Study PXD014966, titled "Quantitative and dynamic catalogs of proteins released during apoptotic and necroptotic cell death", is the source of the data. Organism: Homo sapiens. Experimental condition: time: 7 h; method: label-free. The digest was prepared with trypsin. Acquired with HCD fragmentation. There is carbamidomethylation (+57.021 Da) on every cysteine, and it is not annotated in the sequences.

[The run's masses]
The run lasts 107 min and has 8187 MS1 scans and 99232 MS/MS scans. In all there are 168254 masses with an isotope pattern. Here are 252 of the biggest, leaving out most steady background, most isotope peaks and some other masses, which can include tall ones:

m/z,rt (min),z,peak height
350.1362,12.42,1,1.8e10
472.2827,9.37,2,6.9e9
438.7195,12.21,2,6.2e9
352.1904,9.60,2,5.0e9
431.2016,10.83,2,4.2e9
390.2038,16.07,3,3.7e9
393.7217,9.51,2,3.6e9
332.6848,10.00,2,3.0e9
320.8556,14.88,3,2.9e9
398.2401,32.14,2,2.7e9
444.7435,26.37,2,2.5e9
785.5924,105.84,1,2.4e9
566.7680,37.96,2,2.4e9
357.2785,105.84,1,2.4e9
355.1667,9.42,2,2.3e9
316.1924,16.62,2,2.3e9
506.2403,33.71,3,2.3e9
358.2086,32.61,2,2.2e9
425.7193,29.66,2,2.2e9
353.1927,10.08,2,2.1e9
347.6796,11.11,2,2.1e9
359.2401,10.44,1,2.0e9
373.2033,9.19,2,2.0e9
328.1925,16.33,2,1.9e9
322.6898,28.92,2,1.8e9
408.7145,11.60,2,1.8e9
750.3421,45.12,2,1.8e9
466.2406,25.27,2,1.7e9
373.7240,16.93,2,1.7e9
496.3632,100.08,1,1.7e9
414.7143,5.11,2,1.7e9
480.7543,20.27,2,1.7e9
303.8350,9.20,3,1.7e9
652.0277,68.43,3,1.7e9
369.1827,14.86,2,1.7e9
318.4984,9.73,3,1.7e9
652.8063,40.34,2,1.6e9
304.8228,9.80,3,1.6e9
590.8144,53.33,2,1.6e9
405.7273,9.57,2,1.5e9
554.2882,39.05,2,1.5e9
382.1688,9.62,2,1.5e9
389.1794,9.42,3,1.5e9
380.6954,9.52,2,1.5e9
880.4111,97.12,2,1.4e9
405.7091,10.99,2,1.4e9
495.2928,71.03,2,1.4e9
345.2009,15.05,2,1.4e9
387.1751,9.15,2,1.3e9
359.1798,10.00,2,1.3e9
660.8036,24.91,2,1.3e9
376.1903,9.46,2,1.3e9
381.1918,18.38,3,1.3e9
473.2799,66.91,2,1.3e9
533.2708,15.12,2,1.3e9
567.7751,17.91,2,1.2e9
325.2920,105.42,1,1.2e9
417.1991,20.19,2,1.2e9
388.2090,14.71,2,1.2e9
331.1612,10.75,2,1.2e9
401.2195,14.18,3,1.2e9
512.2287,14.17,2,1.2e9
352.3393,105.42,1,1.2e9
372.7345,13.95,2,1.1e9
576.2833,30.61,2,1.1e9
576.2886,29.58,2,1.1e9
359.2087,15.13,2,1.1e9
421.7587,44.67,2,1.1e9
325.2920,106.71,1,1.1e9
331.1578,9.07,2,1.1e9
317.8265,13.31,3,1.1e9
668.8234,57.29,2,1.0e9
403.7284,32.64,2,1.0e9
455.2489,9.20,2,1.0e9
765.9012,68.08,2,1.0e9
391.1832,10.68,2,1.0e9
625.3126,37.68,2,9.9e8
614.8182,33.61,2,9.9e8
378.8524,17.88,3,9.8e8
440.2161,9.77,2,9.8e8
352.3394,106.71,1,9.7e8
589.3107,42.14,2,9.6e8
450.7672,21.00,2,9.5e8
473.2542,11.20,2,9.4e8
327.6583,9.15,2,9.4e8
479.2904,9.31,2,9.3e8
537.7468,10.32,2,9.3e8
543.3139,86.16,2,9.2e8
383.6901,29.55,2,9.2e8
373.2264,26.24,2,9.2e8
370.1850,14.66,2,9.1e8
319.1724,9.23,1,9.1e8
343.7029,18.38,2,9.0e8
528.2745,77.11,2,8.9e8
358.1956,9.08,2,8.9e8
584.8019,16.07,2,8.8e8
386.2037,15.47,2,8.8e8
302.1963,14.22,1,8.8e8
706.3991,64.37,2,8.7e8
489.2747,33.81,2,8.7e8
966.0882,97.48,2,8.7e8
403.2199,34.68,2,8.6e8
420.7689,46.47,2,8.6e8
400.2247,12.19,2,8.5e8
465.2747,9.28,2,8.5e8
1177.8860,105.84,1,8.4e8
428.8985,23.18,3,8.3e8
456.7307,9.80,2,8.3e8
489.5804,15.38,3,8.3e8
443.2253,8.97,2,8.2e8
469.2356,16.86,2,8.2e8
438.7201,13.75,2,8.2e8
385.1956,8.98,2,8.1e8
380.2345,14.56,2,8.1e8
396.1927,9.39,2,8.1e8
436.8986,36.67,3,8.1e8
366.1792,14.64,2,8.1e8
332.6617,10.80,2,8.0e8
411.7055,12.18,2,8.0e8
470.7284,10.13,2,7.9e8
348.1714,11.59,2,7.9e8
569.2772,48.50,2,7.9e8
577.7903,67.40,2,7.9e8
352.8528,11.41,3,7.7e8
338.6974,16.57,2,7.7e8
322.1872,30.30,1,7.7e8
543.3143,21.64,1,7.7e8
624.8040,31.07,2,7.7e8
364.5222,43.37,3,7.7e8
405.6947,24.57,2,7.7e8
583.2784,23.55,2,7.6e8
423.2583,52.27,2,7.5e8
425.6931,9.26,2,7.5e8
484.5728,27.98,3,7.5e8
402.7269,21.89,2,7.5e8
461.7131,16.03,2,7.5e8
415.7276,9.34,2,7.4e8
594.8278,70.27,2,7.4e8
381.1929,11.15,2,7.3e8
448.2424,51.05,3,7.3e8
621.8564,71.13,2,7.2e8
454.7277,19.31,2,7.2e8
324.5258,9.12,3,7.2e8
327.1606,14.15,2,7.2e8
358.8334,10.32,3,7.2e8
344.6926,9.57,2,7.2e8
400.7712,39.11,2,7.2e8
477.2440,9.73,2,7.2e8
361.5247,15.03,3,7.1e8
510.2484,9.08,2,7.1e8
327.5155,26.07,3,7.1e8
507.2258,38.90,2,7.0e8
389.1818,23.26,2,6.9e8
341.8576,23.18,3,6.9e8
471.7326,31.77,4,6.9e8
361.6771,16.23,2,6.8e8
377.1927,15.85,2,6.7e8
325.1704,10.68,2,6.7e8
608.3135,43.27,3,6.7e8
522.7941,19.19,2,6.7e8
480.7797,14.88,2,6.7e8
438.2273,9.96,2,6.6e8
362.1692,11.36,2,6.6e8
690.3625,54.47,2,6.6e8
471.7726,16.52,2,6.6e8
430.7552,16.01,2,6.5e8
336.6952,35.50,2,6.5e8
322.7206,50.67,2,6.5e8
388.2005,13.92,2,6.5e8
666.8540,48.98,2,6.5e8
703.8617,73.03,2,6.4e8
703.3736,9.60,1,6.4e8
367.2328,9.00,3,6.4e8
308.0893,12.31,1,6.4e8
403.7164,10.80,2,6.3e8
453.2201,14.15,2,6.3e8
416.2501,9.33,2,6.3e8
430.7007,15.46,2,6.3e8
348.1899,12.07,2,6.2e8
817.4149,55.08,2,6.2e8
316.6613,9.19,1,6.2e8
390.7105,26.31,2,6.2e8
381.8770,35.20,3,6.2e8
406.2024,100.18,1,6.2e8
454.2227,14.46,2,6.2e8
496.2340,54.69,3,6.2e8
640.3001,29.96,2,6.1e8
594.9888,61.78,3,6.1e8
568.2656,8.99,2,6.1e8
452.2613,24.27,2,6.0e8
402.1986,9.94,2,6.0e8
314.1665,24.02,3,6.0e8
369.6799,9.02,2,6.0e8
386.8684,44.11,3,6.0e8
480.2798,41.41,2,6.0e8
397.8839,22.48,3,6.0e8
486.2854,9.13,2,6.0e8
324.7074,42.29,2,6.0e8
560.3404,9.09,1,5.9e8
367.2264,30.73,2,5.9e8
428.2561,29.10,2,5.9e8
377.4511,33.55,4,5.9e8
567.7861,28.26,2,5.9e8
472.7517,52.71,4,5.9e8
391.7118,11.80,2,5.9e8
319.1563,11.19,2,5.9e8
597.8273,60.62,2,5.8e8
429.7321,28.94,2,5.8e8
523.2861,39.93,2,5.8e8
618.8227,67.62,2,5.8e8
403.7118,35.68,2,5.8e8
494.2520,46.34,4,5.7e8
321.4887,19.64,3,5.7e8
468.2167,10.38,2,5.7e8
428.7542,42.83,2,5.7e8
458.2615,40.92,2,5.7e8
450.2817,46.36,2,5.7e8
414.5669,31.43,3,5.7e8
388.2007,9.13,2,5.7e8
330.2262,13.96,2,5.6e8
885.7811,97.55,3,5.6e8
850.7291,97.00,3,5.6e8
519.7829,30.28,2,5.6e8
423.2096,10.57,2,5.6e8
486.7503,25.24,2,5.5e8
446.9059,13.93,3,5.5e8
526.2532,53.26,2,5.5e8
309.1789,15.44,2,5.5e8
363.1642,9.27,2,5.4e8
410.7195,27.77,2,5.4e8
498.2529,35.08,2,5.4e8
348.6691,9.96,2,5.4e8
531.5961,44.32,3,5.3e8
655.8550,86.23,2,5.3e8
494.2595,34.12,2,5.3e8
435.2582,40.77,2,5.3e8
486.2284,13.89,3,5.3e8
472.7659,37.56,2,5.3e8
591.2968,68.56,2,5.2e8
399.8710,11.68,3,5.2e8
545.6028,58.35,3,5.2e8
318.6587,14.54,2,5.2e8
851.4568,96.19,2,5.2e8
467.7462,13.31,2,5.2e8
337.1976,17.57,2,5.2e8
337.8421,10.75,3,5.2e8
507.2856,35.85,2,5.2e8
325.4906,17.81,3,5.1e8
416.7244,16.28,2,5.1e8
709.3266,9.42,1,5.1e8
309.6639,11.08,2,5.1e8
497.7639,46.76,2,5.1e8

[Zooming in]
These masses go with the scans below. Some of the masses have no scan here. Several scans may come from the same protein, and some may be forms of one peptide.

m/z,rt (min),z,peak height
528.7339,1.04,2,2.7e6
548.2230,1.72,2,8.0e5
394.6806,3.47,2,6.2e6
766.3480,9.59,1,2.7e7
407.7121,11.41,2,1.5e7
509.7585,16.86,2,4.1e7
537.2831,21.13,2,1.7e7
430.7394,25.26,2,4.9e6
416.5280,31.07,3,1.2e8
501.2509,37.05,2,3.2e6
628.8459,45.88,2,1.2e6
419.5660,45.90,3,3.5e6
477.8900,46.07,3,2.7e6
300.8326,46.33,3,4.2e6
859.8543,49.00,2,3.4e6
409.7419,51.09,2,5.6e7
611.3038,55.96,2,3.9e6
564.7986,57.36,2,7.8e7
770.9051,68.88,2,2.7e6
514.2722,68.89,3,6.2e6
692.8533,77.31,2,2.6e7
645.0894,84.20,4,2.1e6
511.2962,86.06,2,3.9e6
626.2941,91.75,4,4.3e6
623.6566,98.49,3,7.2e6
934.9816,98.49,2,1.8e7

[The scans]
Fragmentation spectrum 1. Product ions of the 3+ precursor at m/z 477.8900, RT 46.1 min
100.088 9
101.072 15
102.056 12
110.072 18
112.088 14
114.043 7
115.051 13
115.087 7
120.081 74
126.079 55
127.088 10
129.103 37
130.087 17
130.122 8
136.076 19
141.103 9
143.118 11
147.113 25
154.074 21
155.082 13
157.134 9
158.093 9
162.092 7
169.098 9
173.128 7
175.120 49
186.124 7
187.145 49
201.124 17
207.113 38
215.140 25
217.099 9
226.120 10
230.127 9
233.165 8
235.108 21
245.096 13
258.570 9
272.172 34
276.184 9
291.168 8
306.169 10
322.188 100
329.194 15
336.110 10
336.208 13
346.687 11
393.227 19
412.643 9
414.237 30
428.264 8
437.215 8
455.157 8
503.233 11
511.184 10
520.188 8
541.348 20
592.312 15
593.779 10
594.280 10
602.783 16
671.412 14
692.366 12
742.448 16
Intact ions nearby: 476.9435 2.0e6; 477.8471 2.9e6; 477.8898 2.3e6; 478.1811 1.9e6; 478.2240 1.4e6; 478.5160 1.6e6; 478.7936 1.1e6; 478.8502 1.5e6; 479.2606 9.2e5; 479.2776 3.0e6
Matched peaks: no ion series assigned
Match: no confident match

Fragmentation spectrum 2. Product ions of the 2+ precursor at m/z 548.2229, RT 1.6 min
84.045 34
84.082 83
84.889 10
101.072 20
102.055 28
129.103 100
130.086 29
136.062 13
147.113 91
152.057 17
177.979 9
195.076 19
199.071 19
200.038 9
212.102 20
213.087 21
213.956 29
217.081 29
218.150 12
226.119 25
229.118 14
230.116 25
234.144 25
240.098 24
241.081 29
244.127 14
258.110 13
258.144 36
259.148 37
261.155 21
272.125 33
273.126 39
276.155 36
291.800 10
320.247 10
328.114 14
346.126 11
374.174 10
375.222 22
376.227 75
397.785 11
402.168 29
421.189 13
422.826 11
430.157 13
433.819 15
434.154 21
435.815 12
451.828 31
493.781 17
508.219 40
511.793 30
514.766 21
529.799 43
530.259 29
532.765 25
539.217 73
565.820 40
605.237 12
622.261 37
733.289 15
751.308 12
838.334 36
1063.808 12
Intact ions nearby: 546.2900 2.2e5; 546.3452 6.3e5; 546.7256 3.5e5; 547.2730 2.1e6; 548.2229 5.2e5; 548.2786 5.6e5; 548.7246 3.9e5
Matched peaks: {"imm(E-H2O)": 84.045, "imm(K-NH3)": 84.082, "a1+": 101.072, "imm(E)": 102.055, "y1-H2O+": 129.103, "y1-NH3+": 130.086, "y1+": 147.113, "a2+": 230.116, "b2-H2O+": 240.098, "b2-NH3+": 241.081, "y2-NH3+": 244.127, "b2+": 258.110, "y2+": 261.155, "b3-NH3+": 328.114, "internal ESE": 346.126, "y3+": 421.189, "y4+": 508.219, "p-H2O++": 539.217, "y5-NH3+": 605.237, "y5+": 622.261, "y6-H2O+": 733.289, "y6+": 751.308, "y7+": 838.334}
Match: QESENSCNK, probability 99%

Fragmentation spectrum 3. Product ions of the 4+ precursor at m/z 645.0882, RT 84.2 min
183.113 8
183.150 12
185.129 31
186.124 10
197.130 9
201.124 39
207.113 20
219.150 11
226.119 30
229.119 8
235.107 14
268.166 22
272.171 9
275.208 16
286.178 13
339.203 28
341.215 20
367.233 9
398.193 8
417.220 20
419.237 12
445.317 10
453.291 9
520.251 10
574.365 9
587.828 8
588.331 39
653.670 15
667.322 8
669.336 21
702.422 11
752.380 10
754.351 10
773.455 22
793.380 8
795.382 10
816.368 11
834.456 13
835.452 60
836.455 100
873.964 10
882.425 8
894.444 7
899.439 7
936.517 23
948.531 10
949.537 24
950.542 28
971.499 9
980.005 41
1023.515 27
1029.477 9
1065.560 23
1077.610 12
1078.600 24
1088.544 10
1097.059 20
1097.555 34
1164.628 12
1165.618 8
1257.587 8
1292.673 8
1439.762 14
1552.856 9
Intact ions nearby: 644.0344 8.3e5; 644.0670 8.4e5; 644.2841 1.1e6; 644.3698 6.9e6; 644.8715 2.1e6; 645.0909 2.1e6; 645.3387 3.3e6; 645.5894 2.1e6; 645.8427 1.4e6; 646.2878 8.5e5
Matched peaks: {"internal TV-H2O": 183.113, "b2+": 185.129, "internal TV": 201.124, "internal FS-CO": 207.113, "internal VE": 229.119, "internal FS": 235.107, "b3-H2O+": 268.166, "y2+": 275.208, "b3+": 286.178, "b4-H2O+": 367.233, "y4+": 445.317, "internal PDGHL": 520.251, "y5+": 574.365, "y17+++": 653.670, "internal PDGHLF": 667.322, "y6+": 702.422, "y7+": 773.455, "y14-H2O++": 836.455, "y15++": 873.964, "b16-NH3++": 894.444, "y8+": 936.517, "y17-NH3++": 971.499, "y17++": 980.005, "y18++": 1023.515, "y9+": 1065.560, "y19-NH3++": 1088.544, "y19++": 1097.059, "y19++ isotope": 1097.555, "y10+": 1164.628, "y11+": 1292.673, "y12+": 1439.762, "y13+": 1552.856}
Match: AITVFSPDGHLFQVEYAQEAVKK, probability 99%

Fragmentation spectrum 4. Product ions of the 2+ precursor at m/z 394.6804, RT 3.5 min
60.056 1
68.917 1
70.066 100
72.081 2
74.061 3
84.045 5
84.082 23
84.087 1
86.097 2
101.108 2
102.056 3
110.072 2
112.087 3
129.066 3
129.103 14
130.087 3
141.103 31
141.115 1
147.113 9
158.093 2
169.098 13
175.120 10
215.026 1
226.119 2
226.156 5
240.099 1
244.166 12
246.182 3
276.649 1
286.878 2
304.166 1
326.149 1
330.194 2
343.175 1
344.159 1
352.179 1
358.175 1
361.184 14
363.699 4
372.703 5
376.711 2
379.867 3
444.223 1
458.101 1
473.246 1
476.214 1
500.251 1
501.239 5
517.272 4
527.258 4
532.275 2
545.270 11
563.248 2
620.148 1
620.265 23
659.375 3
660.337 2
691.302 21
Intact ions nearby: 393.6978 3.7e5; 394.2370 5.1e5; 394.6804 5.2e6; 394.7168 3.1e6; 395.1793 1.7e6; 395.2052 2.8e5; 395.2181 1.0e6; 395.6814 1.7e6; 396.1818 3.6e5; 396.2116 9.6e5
Matched peaks: {"imm(P)": 70.066, "imm(E-H2O)": 84.045, "imm(E)": 102.056, "imm(R-NH3)": 112.087, "internal AG": 129.066, "a2+": 141.103, "y1-NH3+": 158.093, "b2+": 169.098, "y1+": 175.120, "b3+": 226.119, "y2+": 304.166, "y3-H2O+": 343.175, "y3-NH3+": 344.159, "y3+": 361.184, "y4+": 476.214, "y5+": 563.248, "y6+": 620.265, "y7+": 691.302}
Match: PAGSDGER, probability 99%

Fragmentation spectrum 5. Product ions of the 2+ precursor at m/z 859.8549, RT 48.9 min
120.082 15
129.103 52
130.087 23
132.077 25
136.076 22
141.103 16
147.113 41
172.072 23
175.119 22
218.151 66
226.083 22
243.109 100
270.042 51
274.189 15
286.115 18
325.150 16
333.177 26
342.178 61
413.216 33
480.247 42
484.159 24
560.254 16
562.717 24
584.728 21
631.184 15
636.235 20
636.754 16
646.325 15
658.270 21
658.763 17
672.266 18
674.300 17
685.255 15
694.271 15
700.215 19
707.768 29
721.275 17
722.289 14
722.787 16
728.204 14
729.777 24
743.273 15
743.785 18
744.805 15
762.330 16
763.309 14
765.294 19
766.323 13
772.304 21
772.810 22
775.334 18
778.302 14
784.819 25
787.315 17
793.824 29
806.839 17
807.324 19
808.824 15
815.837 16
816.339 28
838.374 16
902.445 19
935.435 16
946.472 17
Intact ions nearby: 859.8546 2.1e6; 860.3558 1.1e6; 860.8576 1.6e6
Matched peaks: no ion series assigned
Match: unknown

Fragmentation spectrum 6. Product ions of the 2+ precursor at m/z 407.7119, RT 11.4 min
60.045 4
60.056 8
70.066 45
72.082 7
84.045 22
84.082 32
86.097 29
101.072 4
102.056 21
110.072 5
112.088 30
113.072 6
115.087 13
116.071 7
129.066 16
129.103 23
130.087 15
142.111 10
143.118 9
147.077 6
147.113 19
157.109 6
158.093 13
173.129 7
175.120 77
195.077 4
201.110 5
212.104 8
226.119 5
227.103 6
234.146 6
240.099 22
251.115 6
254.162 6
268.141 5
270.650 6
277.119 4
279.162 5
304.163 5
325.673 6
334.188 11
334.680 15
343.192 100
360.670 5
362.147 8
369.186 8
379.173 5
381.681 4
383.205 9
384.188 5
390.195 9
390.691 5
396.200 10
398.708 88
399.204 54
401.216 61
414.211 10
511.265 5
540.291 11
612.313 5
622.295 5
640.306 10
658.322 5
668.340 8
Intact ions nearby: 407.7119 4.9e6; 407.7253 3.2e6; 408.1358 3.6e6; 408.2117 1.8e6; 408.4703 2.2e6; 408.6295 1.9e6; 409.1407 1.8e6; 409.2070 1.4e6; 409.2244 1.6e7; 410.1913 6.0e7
Matched peaks: {"imm(P)": 70.066, "imm(E-H2O)": 84.045, "a2+": 101.072, "imm(E)": 102.056, "imm(R-NH3)": 112.088, "b2+": 129.066, "y1-H2O+": 157.109, "y1-NH3+": 158.093, "y1+": 175.120, "internal EP": 227.103, "b3-NH3+": 268.141, "y2+": 304.163, "y5-H2O++": 334.680, "y3-H2O+": 383.205, "y3-NH3+": 384.188, "b4-H2O+": 396.200, "p-H2O++": 398.708, "p-NH3++": 399.204, "y3+": 401.216, "b4+": 414.211, "b5+": 511.265, "a6+": 612.313, "b6-H2O+": 622.295, "b6+": 640.306}
Match: AGREPER, probability 85%

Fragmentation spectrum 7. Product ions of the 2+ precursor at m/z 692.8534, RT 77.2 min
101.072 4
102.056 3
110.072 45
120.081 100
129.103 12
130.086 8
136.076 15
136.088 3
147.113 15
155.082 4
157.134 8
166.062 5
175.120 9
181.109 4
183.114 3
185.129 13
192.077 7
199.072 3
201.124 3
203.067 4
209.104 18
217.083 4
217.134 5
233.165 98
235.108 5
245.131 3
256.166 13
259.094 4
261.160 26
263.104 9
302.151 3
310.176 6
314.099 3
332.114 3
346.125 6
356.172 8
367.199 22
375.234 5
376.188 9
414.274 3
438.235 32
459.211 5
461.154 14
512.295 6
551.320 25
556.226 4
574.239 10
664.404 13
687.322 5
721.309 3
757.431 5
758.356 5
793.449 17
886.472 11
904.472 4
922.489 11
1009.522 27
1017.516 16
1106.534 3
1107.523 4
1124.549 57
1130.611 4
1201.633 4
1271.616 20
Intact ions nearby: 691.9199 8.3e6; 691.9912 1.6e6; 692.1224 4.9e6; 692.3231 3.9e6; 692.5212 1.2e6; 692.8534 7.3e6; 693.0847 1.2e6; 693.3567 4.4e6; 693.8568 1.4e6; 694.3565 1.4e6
Matched peaks: {"imm(E)": 102.056, "imm(F)": 120.081, "y1-H2O+": 129.103, "y1-NH3+": 130.086, "imm(Y)": 136.076, "y1+": 147.113, "internal LA-CO": 157.134, "internal LA": 185.129, "internal SE-H2O": 199.072, "internal DS": 203.067, "internal SE": 217.083, "a2+": 233.165, "internal FD-CO": 235.108, "internal EE": 259.094, "b2+": 261.160, "internal FD": 263.104, "y2+": 310.176, "internal SEE": 346.125, "y3+": 367.199, "b3+": 376.188, "y4+": 438.235, "internal SEEI": 459.211, "internal DSEE": 461.154, "y5+": 551.320, "y6+": 664.404, "b6+": 721.309, "y7+": 793.449, "y8-H2O+": 904.472, "y8+": 922.489, "y9+": 1009.522, "y10-H2O+": 1106.534, "y10-NH3+": 1107.523, "y10+": 1124.549, "y11+": 1271.616}
Match: IFDSEEILAGYK, probability 99%

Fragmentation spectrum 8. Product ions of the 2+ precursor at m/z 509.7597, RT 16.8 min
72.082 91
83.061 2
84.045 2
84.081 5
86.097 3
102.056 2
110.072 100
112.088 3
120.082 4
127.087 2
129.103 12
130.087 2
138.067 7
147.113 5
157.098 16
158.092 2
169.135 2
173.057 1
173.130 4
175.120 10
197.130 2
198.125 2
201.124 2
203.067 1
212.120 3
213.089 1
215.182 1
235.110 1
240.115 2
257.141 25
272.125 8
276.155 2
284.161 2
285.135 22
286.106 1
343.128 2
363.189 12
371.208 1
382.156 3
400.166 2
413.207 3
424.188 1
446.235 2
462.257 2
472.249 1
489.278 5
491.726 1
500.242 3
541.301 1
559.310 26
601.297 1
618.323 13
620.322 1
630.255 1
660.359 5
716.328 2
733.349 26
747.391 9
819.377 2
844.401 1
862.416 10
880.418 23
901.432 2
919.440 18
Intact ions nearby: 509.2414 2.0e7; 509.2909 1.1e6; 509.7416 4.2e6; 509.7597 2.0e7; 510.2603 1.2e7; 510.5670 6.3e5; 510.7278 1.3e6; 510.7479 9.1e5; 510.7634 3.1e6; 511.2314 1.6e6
Matched peaks: {"imm(V)": 72.082, "imm(E-H2O)": 84.045, "imm(K-NH3)": 84.081, "imm(E)": 102.056, "a2+": 129.103, "y1-NH3+": 130.087, "y1+": 147.113, "b2+": 157.098, "internal PV-CO": 169.135, "internal GD": 173.057, "internal PV": 197.130, "internal DS": 203.067, "b3+": 272.125, "y2+": 276.155, "internal PVS": 284.161, "y3+": 363.189, "internal PVSE": 413.207, "y4+": 462.257, "y5-H2O+": 541.301, "y5+": 559.310, "y6+": 660.359, "y7+": 747.391, "y8-H2O+": 844.401, "y8+": 862.416, "y9-H2O+": 901.432, "y9+": 919.440}
Match: VGDSTPVSEK, probability 90%

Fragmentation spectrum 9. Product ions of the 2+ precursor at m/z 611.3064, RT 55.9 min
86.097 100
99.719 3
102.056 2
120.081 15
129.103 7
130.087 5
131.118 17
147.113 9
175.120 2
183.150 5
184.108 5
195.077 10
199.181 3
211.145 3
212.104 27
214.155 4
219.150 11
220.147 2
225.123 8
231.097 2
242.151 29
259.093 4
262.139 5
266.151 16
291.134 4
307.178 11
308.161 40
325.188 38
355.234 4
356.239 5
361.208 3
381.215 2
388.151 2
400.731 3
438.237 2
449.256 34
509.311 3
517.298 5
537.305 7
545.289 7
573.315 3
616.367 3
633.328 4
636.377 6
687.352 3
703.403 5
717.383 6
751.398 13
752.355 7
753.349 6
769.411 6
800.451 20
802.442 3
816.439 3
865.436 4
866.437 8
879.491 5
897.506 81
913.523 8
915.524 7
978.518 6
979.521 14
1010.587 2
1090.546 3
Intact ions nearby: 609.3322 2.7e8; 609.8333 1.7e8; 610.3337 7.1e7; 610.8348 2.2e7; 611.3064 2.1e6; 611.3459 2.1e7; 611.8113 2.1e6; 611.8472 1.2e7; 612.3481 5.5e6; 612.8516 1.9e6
Matched peaks: {"imm(L/I)": 86.097, "a1+": 102.056, "imm(F)": 120.081, "y1-H2O+": 129.103, "y1-NH3+": 130.087, "y1+": 147.113, "a2+": 231.097, "b2+": 259.093, "b3-H2O+": 388.151, "y7+": 717.383, "y8+": 816.439}
Match: EEFVEDAAALK, probability 90%
Likely also present: NPLPPSVGVVDK [z=2] - b2+ 212.104, y2+ 262.139, b3+ 325.188, y3+ 361.208, y5+ 517.298, y6+ 616.367, y7+ 703.403, y8+ 800.451, y9+ 897.506, y10+ 1010.587

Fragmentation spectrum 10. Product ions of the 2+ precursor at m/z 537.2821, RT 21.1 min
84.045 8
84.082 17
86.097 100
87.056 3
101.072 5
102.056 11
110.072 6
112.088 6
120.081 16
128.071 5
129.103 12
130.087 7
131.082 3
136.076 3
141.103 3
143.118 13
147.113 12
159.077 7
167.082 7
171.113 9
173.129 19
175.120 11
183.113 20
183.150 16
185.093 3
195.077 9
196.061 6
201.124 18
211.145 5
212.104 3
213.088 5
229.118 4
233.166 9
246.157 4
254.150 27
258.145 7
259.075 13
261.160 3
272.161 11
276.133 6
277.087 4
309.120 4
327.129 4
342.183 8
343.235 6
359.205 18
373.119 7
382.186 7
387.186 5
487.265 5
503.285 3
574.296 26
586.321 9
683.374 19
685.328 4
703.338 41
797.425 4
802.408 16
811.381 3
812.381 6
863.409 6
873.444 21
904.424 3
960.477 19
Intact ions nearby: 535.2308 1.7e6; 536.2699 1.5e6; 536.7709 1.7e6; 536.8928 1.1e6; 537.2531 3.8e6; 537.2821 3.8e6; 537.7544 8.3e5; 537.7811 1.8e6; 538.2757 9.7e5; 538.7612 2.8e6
Matched peaks: {"imm(E-H2O)": 84.045, "imm(L/I)": 86.097, "imm(Q)": 101.072, "imm(E)": 102.056, "imm(R-NH3)": 112.088, "internal SA-CO": 131.082, "internal AV-CO": 143.118, "internal SA": 159.077, "internal PS-H2O": 167.082, "internal AV": 171.113, "a2+": 173.129, "y1+": 175.120, "b2-H2O+": 183.113, "internal PS": 185.093, "b2+": 201.124, "internal VE": 229.118, "b3-H2O+": 254.150, "internal SAV": 258.145, "b3+": 272.161, "y3+": 359.205, "internal SAVE": 387.186, "y4+": 487.265, "y5+": 574.296, "y6-H2O+": 685.328, "y6+": 703.338, "y7+": 802.408, "y8+": 873.444, "y9+": 960.477}
Match: ISAVESQPSR, probability 99%

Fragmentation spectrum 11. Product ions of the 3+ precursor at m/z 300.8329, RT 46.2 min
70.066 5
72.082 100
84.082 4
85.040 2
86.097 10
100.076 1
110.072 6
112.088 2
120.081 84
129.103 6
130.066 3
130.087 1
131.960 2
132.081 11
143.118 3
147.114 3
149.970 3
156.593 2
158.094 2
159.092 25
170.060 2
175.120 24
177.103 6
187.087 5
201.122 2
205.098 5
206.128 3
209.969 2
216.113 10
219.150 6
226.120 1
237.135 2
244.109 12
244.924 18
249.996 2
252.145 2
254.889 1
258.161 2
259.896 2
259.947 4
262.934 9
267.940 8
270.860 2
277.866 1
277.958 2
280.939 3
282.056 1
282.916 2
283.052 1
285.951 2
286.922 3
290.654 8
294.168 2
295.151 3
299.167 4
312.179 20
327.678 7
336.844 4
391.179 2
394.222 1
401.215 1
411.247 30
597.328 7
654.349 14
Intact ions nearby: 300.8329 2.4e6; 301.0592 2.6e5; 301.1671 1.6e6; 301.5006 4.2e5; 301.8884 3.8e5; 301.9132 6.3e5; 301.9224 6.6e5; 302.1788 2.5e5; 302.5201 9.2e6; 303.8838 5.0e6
Matched peaks: {"imm(V)": 72.082, "imm(H)": 110.072, "imm(R-NH3)": 112.088, "imm(F)": 120.081, "y2++": 156.593, "y1-NH3+": 158.094, "imm(W)": 159.092, "y1+": 175.120, "internal FG-CO": 177.103, "internal FG": 205.098, "y3++": 206.128, "internal GW-CO": 216.113, "a2+": 219.150, "internal VH": 237.135, "internal GW": 244.109, "y4-NH3++": 290.654, "y2-H2O+": 294.168, "y4++": 299.167, "y2+": 312.179, "y5++": 327.678, "internal FGW": 391.179, "y3-NH3+": 394.222, "y6++": 401.215, "y3+": 411.247, "y4+": 597.328, "y5+": 654.349}
Match: VFGWVHR, probability 99%

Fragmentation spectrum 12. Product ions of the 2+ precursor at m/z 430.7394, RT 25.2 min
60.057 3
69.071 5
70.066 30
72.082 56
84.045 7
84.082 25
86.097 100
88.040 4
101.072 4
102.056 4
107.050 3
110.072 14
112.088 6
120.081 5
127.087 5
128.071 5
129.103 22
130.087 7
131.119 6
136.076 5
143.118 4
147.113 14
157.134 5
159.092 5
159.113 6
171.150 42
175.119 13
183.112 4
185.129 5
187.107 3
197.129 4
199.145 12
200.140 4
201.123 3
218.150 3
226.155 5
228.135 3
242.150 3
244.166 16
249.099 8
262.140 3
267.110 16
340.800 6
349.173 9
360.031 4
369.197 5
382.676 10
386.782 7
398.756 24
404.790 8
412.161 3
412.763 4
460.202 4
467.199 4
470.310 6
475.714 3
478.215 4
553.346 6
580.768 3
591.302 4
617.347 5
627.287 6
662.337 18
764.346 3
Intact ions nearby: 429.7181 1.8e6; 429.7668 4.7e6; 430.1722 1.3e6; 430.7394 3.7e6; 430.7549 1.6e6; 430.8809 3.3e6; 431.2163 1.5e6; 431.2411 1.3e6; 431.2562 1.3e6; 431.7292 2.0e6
Matched peaks: {"imm(V)": 72.082, "imm(E-H2O)": 84.045, "imm(K-NH3)": 84.082, "imm(L/I)": 86.097, "imm(D)": 88.040, "imm(E)": 102.056, "y1-H2O+": 129.103, "y1-NH3+": 130.087, "y1+": 147.113, "internal AL-CO": 157.134, "a2+": 171.150, "internal AL": 185.129, "b2+": 199.145, "y2+": 262.140, "y3+": 349.173, "y4-H2O+": 460.202, "y4+": 478.215, "y5+": 591.302, "y6+": 662.337}
Match: VVALESDK, probability 99%

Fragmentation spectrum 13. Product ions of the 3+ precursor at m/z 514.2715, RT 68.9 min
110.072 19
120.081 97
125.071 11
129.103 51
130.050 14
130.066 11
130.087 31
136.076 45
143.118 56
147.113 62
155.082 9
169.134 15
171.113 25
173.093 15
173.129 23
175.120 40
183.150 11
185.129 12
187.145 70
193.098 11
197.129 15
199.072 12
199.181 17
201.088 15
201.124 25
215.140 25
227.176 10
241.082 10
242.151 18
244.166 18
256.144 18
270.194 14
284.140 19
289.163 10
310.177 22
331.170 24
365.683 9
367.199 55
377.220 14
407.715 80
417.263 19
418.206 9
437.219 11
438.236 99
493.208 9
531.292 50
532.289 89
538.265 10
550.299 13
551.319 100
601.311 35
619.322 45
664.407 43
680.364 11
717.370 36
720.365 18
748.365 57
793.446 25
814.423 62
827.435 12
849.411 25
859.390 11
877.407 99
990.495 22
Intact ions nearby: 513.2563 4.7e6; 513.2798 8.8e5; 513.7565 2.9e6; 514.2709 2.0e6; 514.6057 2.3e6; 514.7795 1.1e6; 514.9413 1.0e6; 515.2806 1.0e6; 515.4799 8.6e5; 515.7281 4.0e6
Compared with scan 7, the neutral mass is about 156.10 Da heavier. Shared peaks include that scan's y1+, y2+, y3+, y4+, y5+, y6+ and y7+. Moved by the same mass: scan 7's b2+ to 417.263 (b3+ here), b3+ to 532.289 (b4+ here), b6+ to 877.407 (b7+ here).
Matched peaks: {"imm(F)": 120.081, "y1-H2O+": 129.103, "y1-NH3+": 130.087, "imm(Y)": 136.076, "y1+": 147.113, "internal LA": 185.129, "internal IL-CO": 199.181, "internal IL": 227.176, "internal LAG": 242.151, "b2+": 270.194, "y2+": 310.177, "b6-H2O++": 365.683, "y3+": 367.199, "b3+": 417.263, "y4+": 438.236, "b4+": 532.289, "y5+": 551.319, "b5-H2O+": 601.311, "b5+": 619.322, "y6+": 664.407, "a6+": 720.365, "b6+": 748.365, "y7+": 793.446, "a7+": 849.411, "b7-H2O+": 859.390, "b7+": 877.407, "b8+": 990.495}
Match: RIFDSEEILAGYK, probability 99%

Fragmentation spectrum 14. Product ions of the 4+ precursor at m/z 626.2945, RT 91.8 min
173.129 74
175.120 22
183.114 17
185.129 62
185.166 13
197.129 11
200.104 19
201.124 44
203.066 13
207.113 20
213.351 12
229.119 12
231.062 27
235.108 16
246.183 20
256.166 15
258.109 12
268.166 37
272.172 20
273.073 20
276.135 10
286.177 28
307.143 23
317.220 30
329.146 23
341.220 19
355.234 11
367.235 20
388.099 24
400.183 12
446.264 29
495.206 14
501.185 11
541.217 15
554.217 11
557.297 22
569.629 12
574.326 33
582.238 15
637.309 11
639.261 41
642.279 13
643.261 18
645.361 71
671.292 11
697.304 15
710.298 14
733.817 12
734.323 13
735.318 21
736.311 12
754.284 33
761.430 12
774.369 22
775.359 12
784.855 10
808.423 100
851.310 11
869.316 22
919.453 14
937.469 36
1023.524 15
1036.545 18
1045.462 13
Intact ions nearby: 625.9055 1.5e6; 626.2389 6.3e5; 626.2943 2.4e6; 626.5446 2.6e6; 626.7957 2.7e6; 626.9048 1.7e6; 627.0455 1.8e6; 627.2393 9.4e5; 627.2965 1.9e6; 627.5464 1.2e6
Matched peaks: {"b2+": 185.129, "y2+": 246.183, "b3-H2O+": 268.166, "b3+": 286.177, "y3+": 317.220, "internal AQE": 329.146, "b4-H2O+": 367.235, "internal AQEA": 400.183, "y4+": 446.264, "y5-NH3+": 557.297, "y5+": 574.326, "y6+": 645.361, "b13++": 733.817, "b13++ isotope": 734.323, "y7+": 808.423, "y8-H2O+": 919.453, "y8+": 937.469, "y9+": 1036.545}
Match: AITVFSPDGHLFQVEYAQEAVK and an iron(III) ion in place of three protons (+52.911 Da), position not fixed by the fragments, probability 40%

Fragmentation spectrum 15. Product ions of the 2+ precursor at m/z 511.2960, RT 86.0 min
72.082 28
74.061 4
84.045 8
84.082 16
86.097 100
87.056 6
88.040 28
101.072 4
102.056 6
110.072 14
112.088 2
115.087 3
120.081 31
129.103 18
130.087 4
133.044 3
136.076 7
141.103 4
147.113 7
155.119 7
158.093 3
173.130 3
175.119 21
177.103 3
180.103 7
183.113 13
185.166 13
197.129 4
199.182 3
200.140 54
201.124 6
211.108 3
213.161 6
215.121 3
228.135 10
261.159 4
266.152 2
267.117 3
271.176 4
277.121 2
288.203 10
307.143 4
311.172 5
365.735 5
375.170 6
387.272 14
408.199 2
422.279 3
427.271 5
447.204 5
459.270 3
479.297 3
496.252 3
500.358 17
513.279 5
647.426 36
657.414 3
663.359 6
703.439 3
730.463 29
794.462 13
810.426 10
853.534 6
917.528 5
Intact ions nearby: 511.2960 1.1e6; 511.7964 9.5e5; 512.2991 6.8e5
Matched peaks: {"imm(V)": 72.082, "imm(L/I)": 86.097, "a1+": 87.056, "imm(R-NH3)": 112.088, "imm(F)": 120.081, "y1-NH3+": 158.093, "y1+": 175.119, "internal LV-CO": 185.166, "a2+": 200.140, "b2-NH3+": 211.108, "internal LV": 213.161, "b2+": 228.135, "internal FL": 261.159, "y2-NH3+": 271.176, "y2+": 288.203, "b3-CH4SO+": 311.172, "b3+": 375.170, "y3+": 387.272, "internal LM[+15.9949]F": 408.199, "p-CH4SO++": 479.297, "y4+": 500.358, "y5+": 647.426, "y6-CH4SO+": 730.463, "y6+": 794.462}
Match: NLM[+15.9949]FLVLR, probability 99%

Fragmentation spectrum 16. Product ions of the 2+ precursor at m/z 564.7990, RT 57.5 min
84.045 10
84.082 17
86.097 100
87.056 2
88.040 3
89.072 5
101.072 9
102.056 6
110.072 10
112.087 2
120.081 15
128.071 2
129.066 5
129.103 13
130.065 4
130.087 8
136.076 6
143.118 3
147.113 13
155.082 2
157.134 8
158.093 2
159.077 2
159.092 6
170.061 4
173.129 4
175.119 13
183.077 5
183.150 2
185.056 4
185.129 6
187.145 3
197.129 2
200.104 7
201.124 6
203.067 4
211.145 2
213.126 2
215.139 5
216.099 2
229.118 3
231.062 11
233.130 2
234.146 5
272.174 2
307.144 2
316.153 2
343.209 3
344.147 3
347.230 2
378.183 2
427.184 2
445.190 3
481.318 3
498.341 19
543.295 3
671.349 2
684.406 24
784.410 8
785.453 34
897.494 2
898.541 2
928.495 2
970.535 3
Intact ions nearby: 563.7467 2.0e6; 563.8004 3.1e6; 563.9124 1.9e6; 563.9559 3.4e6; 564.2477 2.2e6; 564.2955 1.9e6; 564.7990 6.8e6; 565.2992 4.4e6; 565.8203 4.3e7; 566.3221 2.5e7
Matched peaks: {"imm(E-H2O)": 84.045, "imm(L/I)": 86.097, "a1+": 88.040, "imm(E)": 102.056, "imm(R-NH3)": 112.087, "y1-NH3+": 158.093, "internal TG": 159.077, "y1+": 175.119, "internal PL-CO": 183.150, "internal IT-CO": 187.145, "internal IT-H2O": 197.129, "internal DI-CO": 201.124, "a2+": 203.067, "internal PL": 211.145, "internal IT": 215.139, "internal DI": 229.118, "b2+": 231.062, "a3+": 316.153, "b3+": 344.147, "b4-H2O+": 427.184, "b4+": 445.190, "y4-NH3+": 481.318, "y4+": 498.341, "y6+": 684.406, "y7+": 785.453, "y8+": 898.541}
Match: DDITGEPLIR, probability 99%

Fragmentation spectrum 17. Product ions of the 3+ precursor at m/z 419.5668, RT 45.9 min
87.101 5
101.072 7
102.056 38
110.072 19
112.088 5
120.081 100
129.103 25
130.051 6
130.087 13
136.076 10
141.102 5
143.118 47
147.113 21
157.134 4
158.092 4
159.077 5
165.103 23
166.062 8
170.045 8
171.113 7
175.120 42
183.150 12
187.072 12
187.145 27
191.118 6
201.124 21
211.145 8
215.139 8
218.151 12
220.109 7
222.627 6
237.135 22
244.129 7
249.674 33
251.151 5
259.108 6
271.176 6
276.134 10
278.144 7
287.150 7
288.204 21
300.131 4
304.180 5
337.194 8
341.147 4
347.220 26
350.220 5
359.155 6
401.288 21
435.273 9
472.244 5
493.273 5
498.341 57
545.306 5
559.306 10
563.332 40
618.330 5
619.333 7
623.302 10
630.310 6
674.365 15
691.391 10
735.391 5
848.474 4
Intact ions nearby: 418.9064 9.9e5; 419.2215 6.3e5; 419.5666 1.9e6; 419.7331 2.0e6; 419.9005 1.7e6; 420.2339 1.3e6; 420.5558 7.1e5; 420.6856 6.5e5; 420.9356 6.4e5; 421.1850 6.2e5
Compared with scan 16, the neutral mass is about 128.10 Da heavier. Recurring here: scan 16's y1+ and y4+. Moved by the same mass: that scan's b2+ to 359.155 (b3+ here), b3+ to 472.244 (b4+ here).
Matched peaks: {"imm(E)": 102.056, "imm(R-NH3)": 112.088, "y1-NH3+": 158.092, "y1+": 175.120, "b2+": 244.129, "y4++": 249.674, "y2-NH3+": 271.176, "b5-H2O++": 278.144, "b5++": 287.150, "y2+": 288.204, "b3-H2O+": 341.147, "b3+": 359.155, "y3+": 401.288, "b4+": 472.244, "y4+": 498.341, "b6+": 630.310}
Match: KDDITGEPLIR, probability 99%

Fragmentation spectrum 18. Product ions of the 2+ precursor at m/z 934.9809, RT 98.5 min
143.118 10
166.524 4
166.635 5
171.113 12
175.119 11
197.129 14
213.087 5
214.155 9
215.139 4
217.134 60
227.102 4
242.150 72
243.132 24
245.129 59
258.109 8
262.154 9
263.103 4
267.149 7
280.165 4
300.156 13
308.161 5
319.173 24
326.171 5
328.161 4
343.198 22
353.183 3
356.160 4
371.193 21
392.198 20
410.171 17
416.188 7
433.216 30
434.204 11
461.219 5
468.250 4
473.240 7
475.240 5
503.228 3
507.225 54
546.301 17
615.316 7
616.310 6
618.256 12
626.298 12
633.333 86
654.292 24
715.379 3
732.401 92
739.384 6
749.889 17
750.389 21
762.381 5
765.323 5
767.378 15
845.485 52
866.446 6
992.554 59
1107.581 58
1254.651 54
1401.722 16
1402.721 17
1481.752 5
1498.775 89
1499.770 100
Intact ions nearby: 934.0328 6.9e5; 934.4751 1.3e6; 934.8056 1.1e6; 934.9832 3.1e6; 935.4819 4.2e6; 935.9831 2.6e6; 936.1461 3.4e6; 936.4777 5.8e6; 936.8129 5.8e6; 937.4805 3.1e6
Matched peaks: {"internal GL-CO": 143.118, "internal GL": 171.113, "y1+": 175.119, "a3+": 214.155, "internal LE-CO": 215.139, "internal PF-CO": 217.134, "internal EP": 227.102, "b3+": 242.150, "internal LE": 243.132, "internal PF": 245.129, "y2+": 262.154, "internal FD": 263.103, "internal GLE": 300.156, "y3+": 319.173, "a4+": 343.198, "b4-H2O+": 353.183, "b4+": 371.193, "internal PFF": 392.198, "internal FFD": 410.171, "y4-NH3+": 416.188, "y4+": 433.216, "b5+": 468.250, "internal PFFD": 507.225, "y5+": 546.301, "b6+": 615.316, "y6-NH3+": 616.310, "y6+": 633.333, "internal PFFDF": 654.292, "y7-NH3+": 715.379, "y7+": 732.401, "y13++": 749.889, "y13++ isotope": 750.389, "b7+": 762.381, "internal PFFDFI": 767.378, "y8+": 845.485, "y9+": 992.554, "y10+": 1107.581, "y11+": 1254.651, "y12+": 1401.722, "y12+ isotope": 1402.721, "y13-NH3+": 1481.752, "y13+": 1498.775, "y13+ isotope": 1499.770}
Match: AGLEPFFDFIVSINGSR, probability 99%

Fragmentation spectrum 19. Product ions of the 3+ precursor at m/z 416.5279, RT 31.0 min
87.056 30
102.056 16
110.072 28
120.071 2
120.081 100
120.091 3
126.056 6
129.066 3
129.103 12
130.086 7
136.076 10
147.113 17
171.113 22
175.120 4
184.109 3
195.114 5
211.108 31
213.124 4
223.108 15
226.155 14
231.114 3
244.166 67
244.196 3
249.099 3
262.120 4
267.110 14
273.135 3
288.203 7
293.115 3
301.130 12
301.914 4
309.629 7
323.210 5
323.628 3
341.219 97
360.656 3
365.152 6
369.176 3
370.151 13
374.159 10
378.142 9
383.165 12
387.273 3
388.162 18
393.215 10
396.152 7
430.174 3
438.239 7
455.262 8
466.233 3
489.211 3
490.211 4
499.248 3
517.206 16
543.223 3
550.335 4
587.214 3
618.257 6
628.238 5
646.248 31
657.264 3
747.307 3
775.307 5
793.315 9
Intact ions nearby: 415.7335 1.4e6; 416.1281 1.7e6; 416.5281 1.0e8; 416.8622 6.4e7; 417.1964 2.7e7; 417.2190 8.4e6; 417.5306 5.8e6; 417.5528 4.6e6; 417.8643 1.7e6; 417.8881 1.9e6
Matched peaks: {"imm(N)": 87.056, "imm(E)": 102.056, "imm(H)": 110.072, "imm(F)": 120.081, "y1-H2O+": 129.103, "y1-NH3+": 130.086, "imm(Y)": 136.076, "y1+": 147.113, "y3++": 171.113, "internal PP": 195.114, "a2+": 223.108, "y2-H2O+": 226.155, "y2+": 244.166, "internal HE-H2O": 249.099, "internal FN": 262.120, "internal HE": 267.110, "internal YH-CO": 273.135, "internal YH": 301.130, "y3-H2O+": 323.210, "b5++": 323.628, "y3+": 341.219, "b3-H2O+": 370.151, "internal HEE-H2O": 378.142, "b3+": 388.162, "internal HEE": 396.152, "internal YHE": 430.174, "y4-NH3+": 438.239, "y4+": 455.262, "a4+": 489.211, "b4+": 517.206, "internal HEEF": 543.223, "a5+": 618.257, "b5-H2O+": 628.238, "b5+": 646.248, "b6-H2O+": 775.307, "b6+": 793.315}
Match: SYHEEFNPPK, probability 99%

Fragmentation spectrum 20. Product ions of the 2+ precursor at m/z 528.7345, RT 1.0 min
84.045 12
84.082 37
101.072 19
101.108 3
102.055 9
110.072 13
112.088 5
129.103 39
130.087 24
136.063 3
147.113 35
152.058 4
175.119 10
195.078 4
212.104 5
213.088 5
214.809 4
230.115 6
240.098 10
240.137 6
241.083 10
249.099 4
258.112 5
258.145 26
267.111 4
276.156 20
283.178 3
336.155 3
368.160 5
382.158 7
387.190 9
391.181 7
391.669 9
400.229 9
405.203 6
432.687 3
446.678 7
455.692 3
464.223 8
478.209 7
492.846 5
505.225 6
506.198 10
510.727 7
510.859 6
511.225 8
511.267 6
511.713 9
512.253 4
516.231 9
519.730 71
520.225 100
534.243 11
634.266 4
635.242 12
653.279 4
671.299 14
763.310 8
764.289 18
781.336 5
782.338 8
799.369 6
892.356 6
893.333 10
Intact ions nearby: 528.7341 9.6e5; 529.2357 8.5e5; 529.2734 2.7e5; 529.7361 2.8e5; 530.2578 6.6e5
Matched peaks: {"imm(E-H2O)": 84.045, "imm(K-NH3)": 84.082, "a1+": 101.072, "imm(K)": 101.108, "imm(E)": 102.055, "imm(H)": 110.072, "y1-H2O+": 129.103, "y1-NH3+": 130.087, "y1+": 147.113, "a2+": 230.115, "b2-H2O+": 240.098, "b2-NH3+": 241.083, "internal HE-H2O": 249.099, "b2+": 258.112, "y2-H2O+": 258.145, "internal HE": 267.111, "y2+": 276.156, "y5++": 336.155, "b3-H2O+": 368.160, "b6-H2O++": 382.158, "y3-H2O+": 387.190, "y6-H2O++": 391.181, "y6-NH3++": 391.669, "y3+": 405.203, "b7-H2O++": 446.678, "y7-H2O++": 455.692, "b4-H2O+": 505.225, "b4-NH3+": 506.198, "y4-H2O+": 516.231, "p-H2O++": 519.730, "p-NH3++": 520.225, "y4+": 534.243, "b5-H2O+": 634.266, "b5-NH3+": 635.242, "y5-H2O+": 653.279, "y5+": 671.299, "b6-H2O+": 763.310, "b6-NH3+": 764.289, "y6-H2O+": 781.336, "y6-NH3+": 782.338, "y6+": 799.369, "b7-H2O+": 892.356, "b7-NH3+": 893.333}
Match: QEQHEEEK, probability 99%

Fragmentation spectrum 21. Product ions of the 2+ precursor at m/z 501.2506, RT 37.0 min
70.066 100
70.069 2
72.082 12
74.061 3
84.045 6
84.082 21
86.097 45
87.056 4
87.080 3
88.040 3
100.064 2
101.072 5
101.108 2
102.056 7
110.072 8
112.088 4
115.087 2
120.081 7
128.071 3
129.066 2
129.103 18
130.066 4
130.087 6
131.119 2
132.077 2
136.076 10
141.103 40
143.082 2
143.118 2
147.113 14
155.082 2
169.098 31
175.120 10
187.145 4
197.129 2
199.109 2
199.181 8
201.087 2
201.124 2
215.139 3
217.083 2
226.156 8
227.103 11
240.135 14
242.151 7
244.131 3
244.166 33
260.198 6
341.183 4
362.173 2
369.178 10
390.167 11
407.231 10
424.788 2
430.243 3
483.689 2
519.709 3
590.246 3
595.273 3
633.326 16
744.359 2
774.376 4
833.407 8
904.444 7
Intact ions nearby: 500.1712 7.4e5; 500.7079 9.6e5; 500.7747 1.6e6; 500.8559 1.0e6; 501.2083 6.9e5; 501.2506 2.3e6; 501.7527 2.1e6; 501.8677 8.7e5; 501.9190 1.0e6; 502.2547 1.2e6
Matched peaks: {"imm(P)": 70.066, "imm(E-H2O)": 84.045, "imm(K-NH3)": 84.082, "imm(K)": 101.108, "imm(E)": 102.056, "internal AA-CO": 115.087, "y1-H2O+": 129.103, "y1-NH3+": 130.087, "imm(Y)": 136.076, "a2+": 141.103, "internal AA": 143.082, "y1+": 147.113, "b2+": 169.098, "internal EP-CO": 199.109, "internal AE": 201.087, "y2-H2O+": 226.156, "internal EP": 227.103, "b3+": 240.135, "y2+": 244.166, "a4+": 341.183, "b4+": 369.178, "internal PEY": 390.167, "y3+": 407.231, "b6+": 595.273, "y5+": 633.326, "y6-H2O+": 744.359, "y7+": 833.407, "y8+": 904.444}
Match: PAAEPEYPK, probability 99%

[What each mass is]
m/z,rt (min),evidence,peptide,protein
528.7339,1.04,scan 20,QEQHEEEK,PRRC2C
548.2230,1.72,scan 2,QESENSCNK,PRRC2C
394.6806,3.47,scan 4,PAGSDGER,HNRNPUL2
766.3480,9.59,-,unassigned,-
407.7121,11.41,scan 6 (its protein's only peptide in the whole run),AGREPER,LAPTM4B (rests on one peptide)
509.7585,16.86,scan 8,VGDSTPVSEK,GORASP2
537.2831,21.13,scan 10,ISAVESQPSR,PRRC2C
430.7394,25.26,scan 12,VVALESDK,TFB2M
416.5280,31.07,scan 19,SYHEEFNPPK,AK2
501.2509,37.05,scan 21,PAAEPEYPK,AK2
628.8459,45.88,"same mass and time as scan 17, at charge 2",KDDITGEPLIR,AK2
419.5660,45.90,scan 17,KDDITGEPLIR,AK2
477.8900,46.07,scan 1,unassigned,-
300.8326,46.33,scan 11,VFGWVHR,NARS1
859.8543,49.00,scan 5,unassigned,-
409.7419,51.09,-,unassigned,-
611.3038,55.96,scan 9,EEFVEDAAALK,UNC45A
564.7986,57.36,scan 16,DDITGEPLIR,AK2
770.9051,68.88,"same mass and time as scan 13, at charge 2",RIFDSEEILAGYK,NARS1
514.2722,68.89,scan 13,RIFDSEEILAGYK,NARS1
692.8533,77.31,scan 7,IFDSEEILAGYK,NARS1
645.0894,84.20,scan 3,AITVFSPDGHLFQVEYAQEAVKK,PSMA7 (or a close relative)
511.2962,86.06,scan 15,NLM[+15.9949]FLVLR,NARS1
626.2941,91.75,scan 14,"AITVFSPDGHLFQVEYAQEAVK plus an iron(III) ion in place of three protons (+52.911 Da), site not determined (only a guess)","PSMA7 (or a close relative), if the peptide is right"
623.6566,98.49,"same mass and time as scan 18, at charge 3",AGLEPFFDFIVSINGSR,GORASP2
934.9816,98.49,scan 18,AGLEPFFDFIVSINGSR,GORASP2

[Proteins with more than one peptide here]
- Scans 2, 10 and 20: 3 peptides of Protein PRRC2C (PRRC2C, Q9Y520). These scans cover residues 88-95, 614-622 and 912-921 of its 2896 residues.
- Scans 7, 11, 13 and 15: 4 peptides of Asparagine--tRNA ligase, cytoplasmic (NARS1, O43776). These scans cover residues 130-136, 143-150 and 478-490 of its 548 residues.
- Scans 8 and 18: 2 peptides of Golgi reassembly-stacking protein 2 (GORASP2, Q9H8Y8). These scans cover residues 31-47 and 429-438 of its 452 residues.
- Scans 16, 17, 19 and 21: 4 peptides of Adenylate kinase 2, mitochondrial (AK2, P54819). These scans cover residues 6-14, 151-160 and 164-174 of its 239 residues.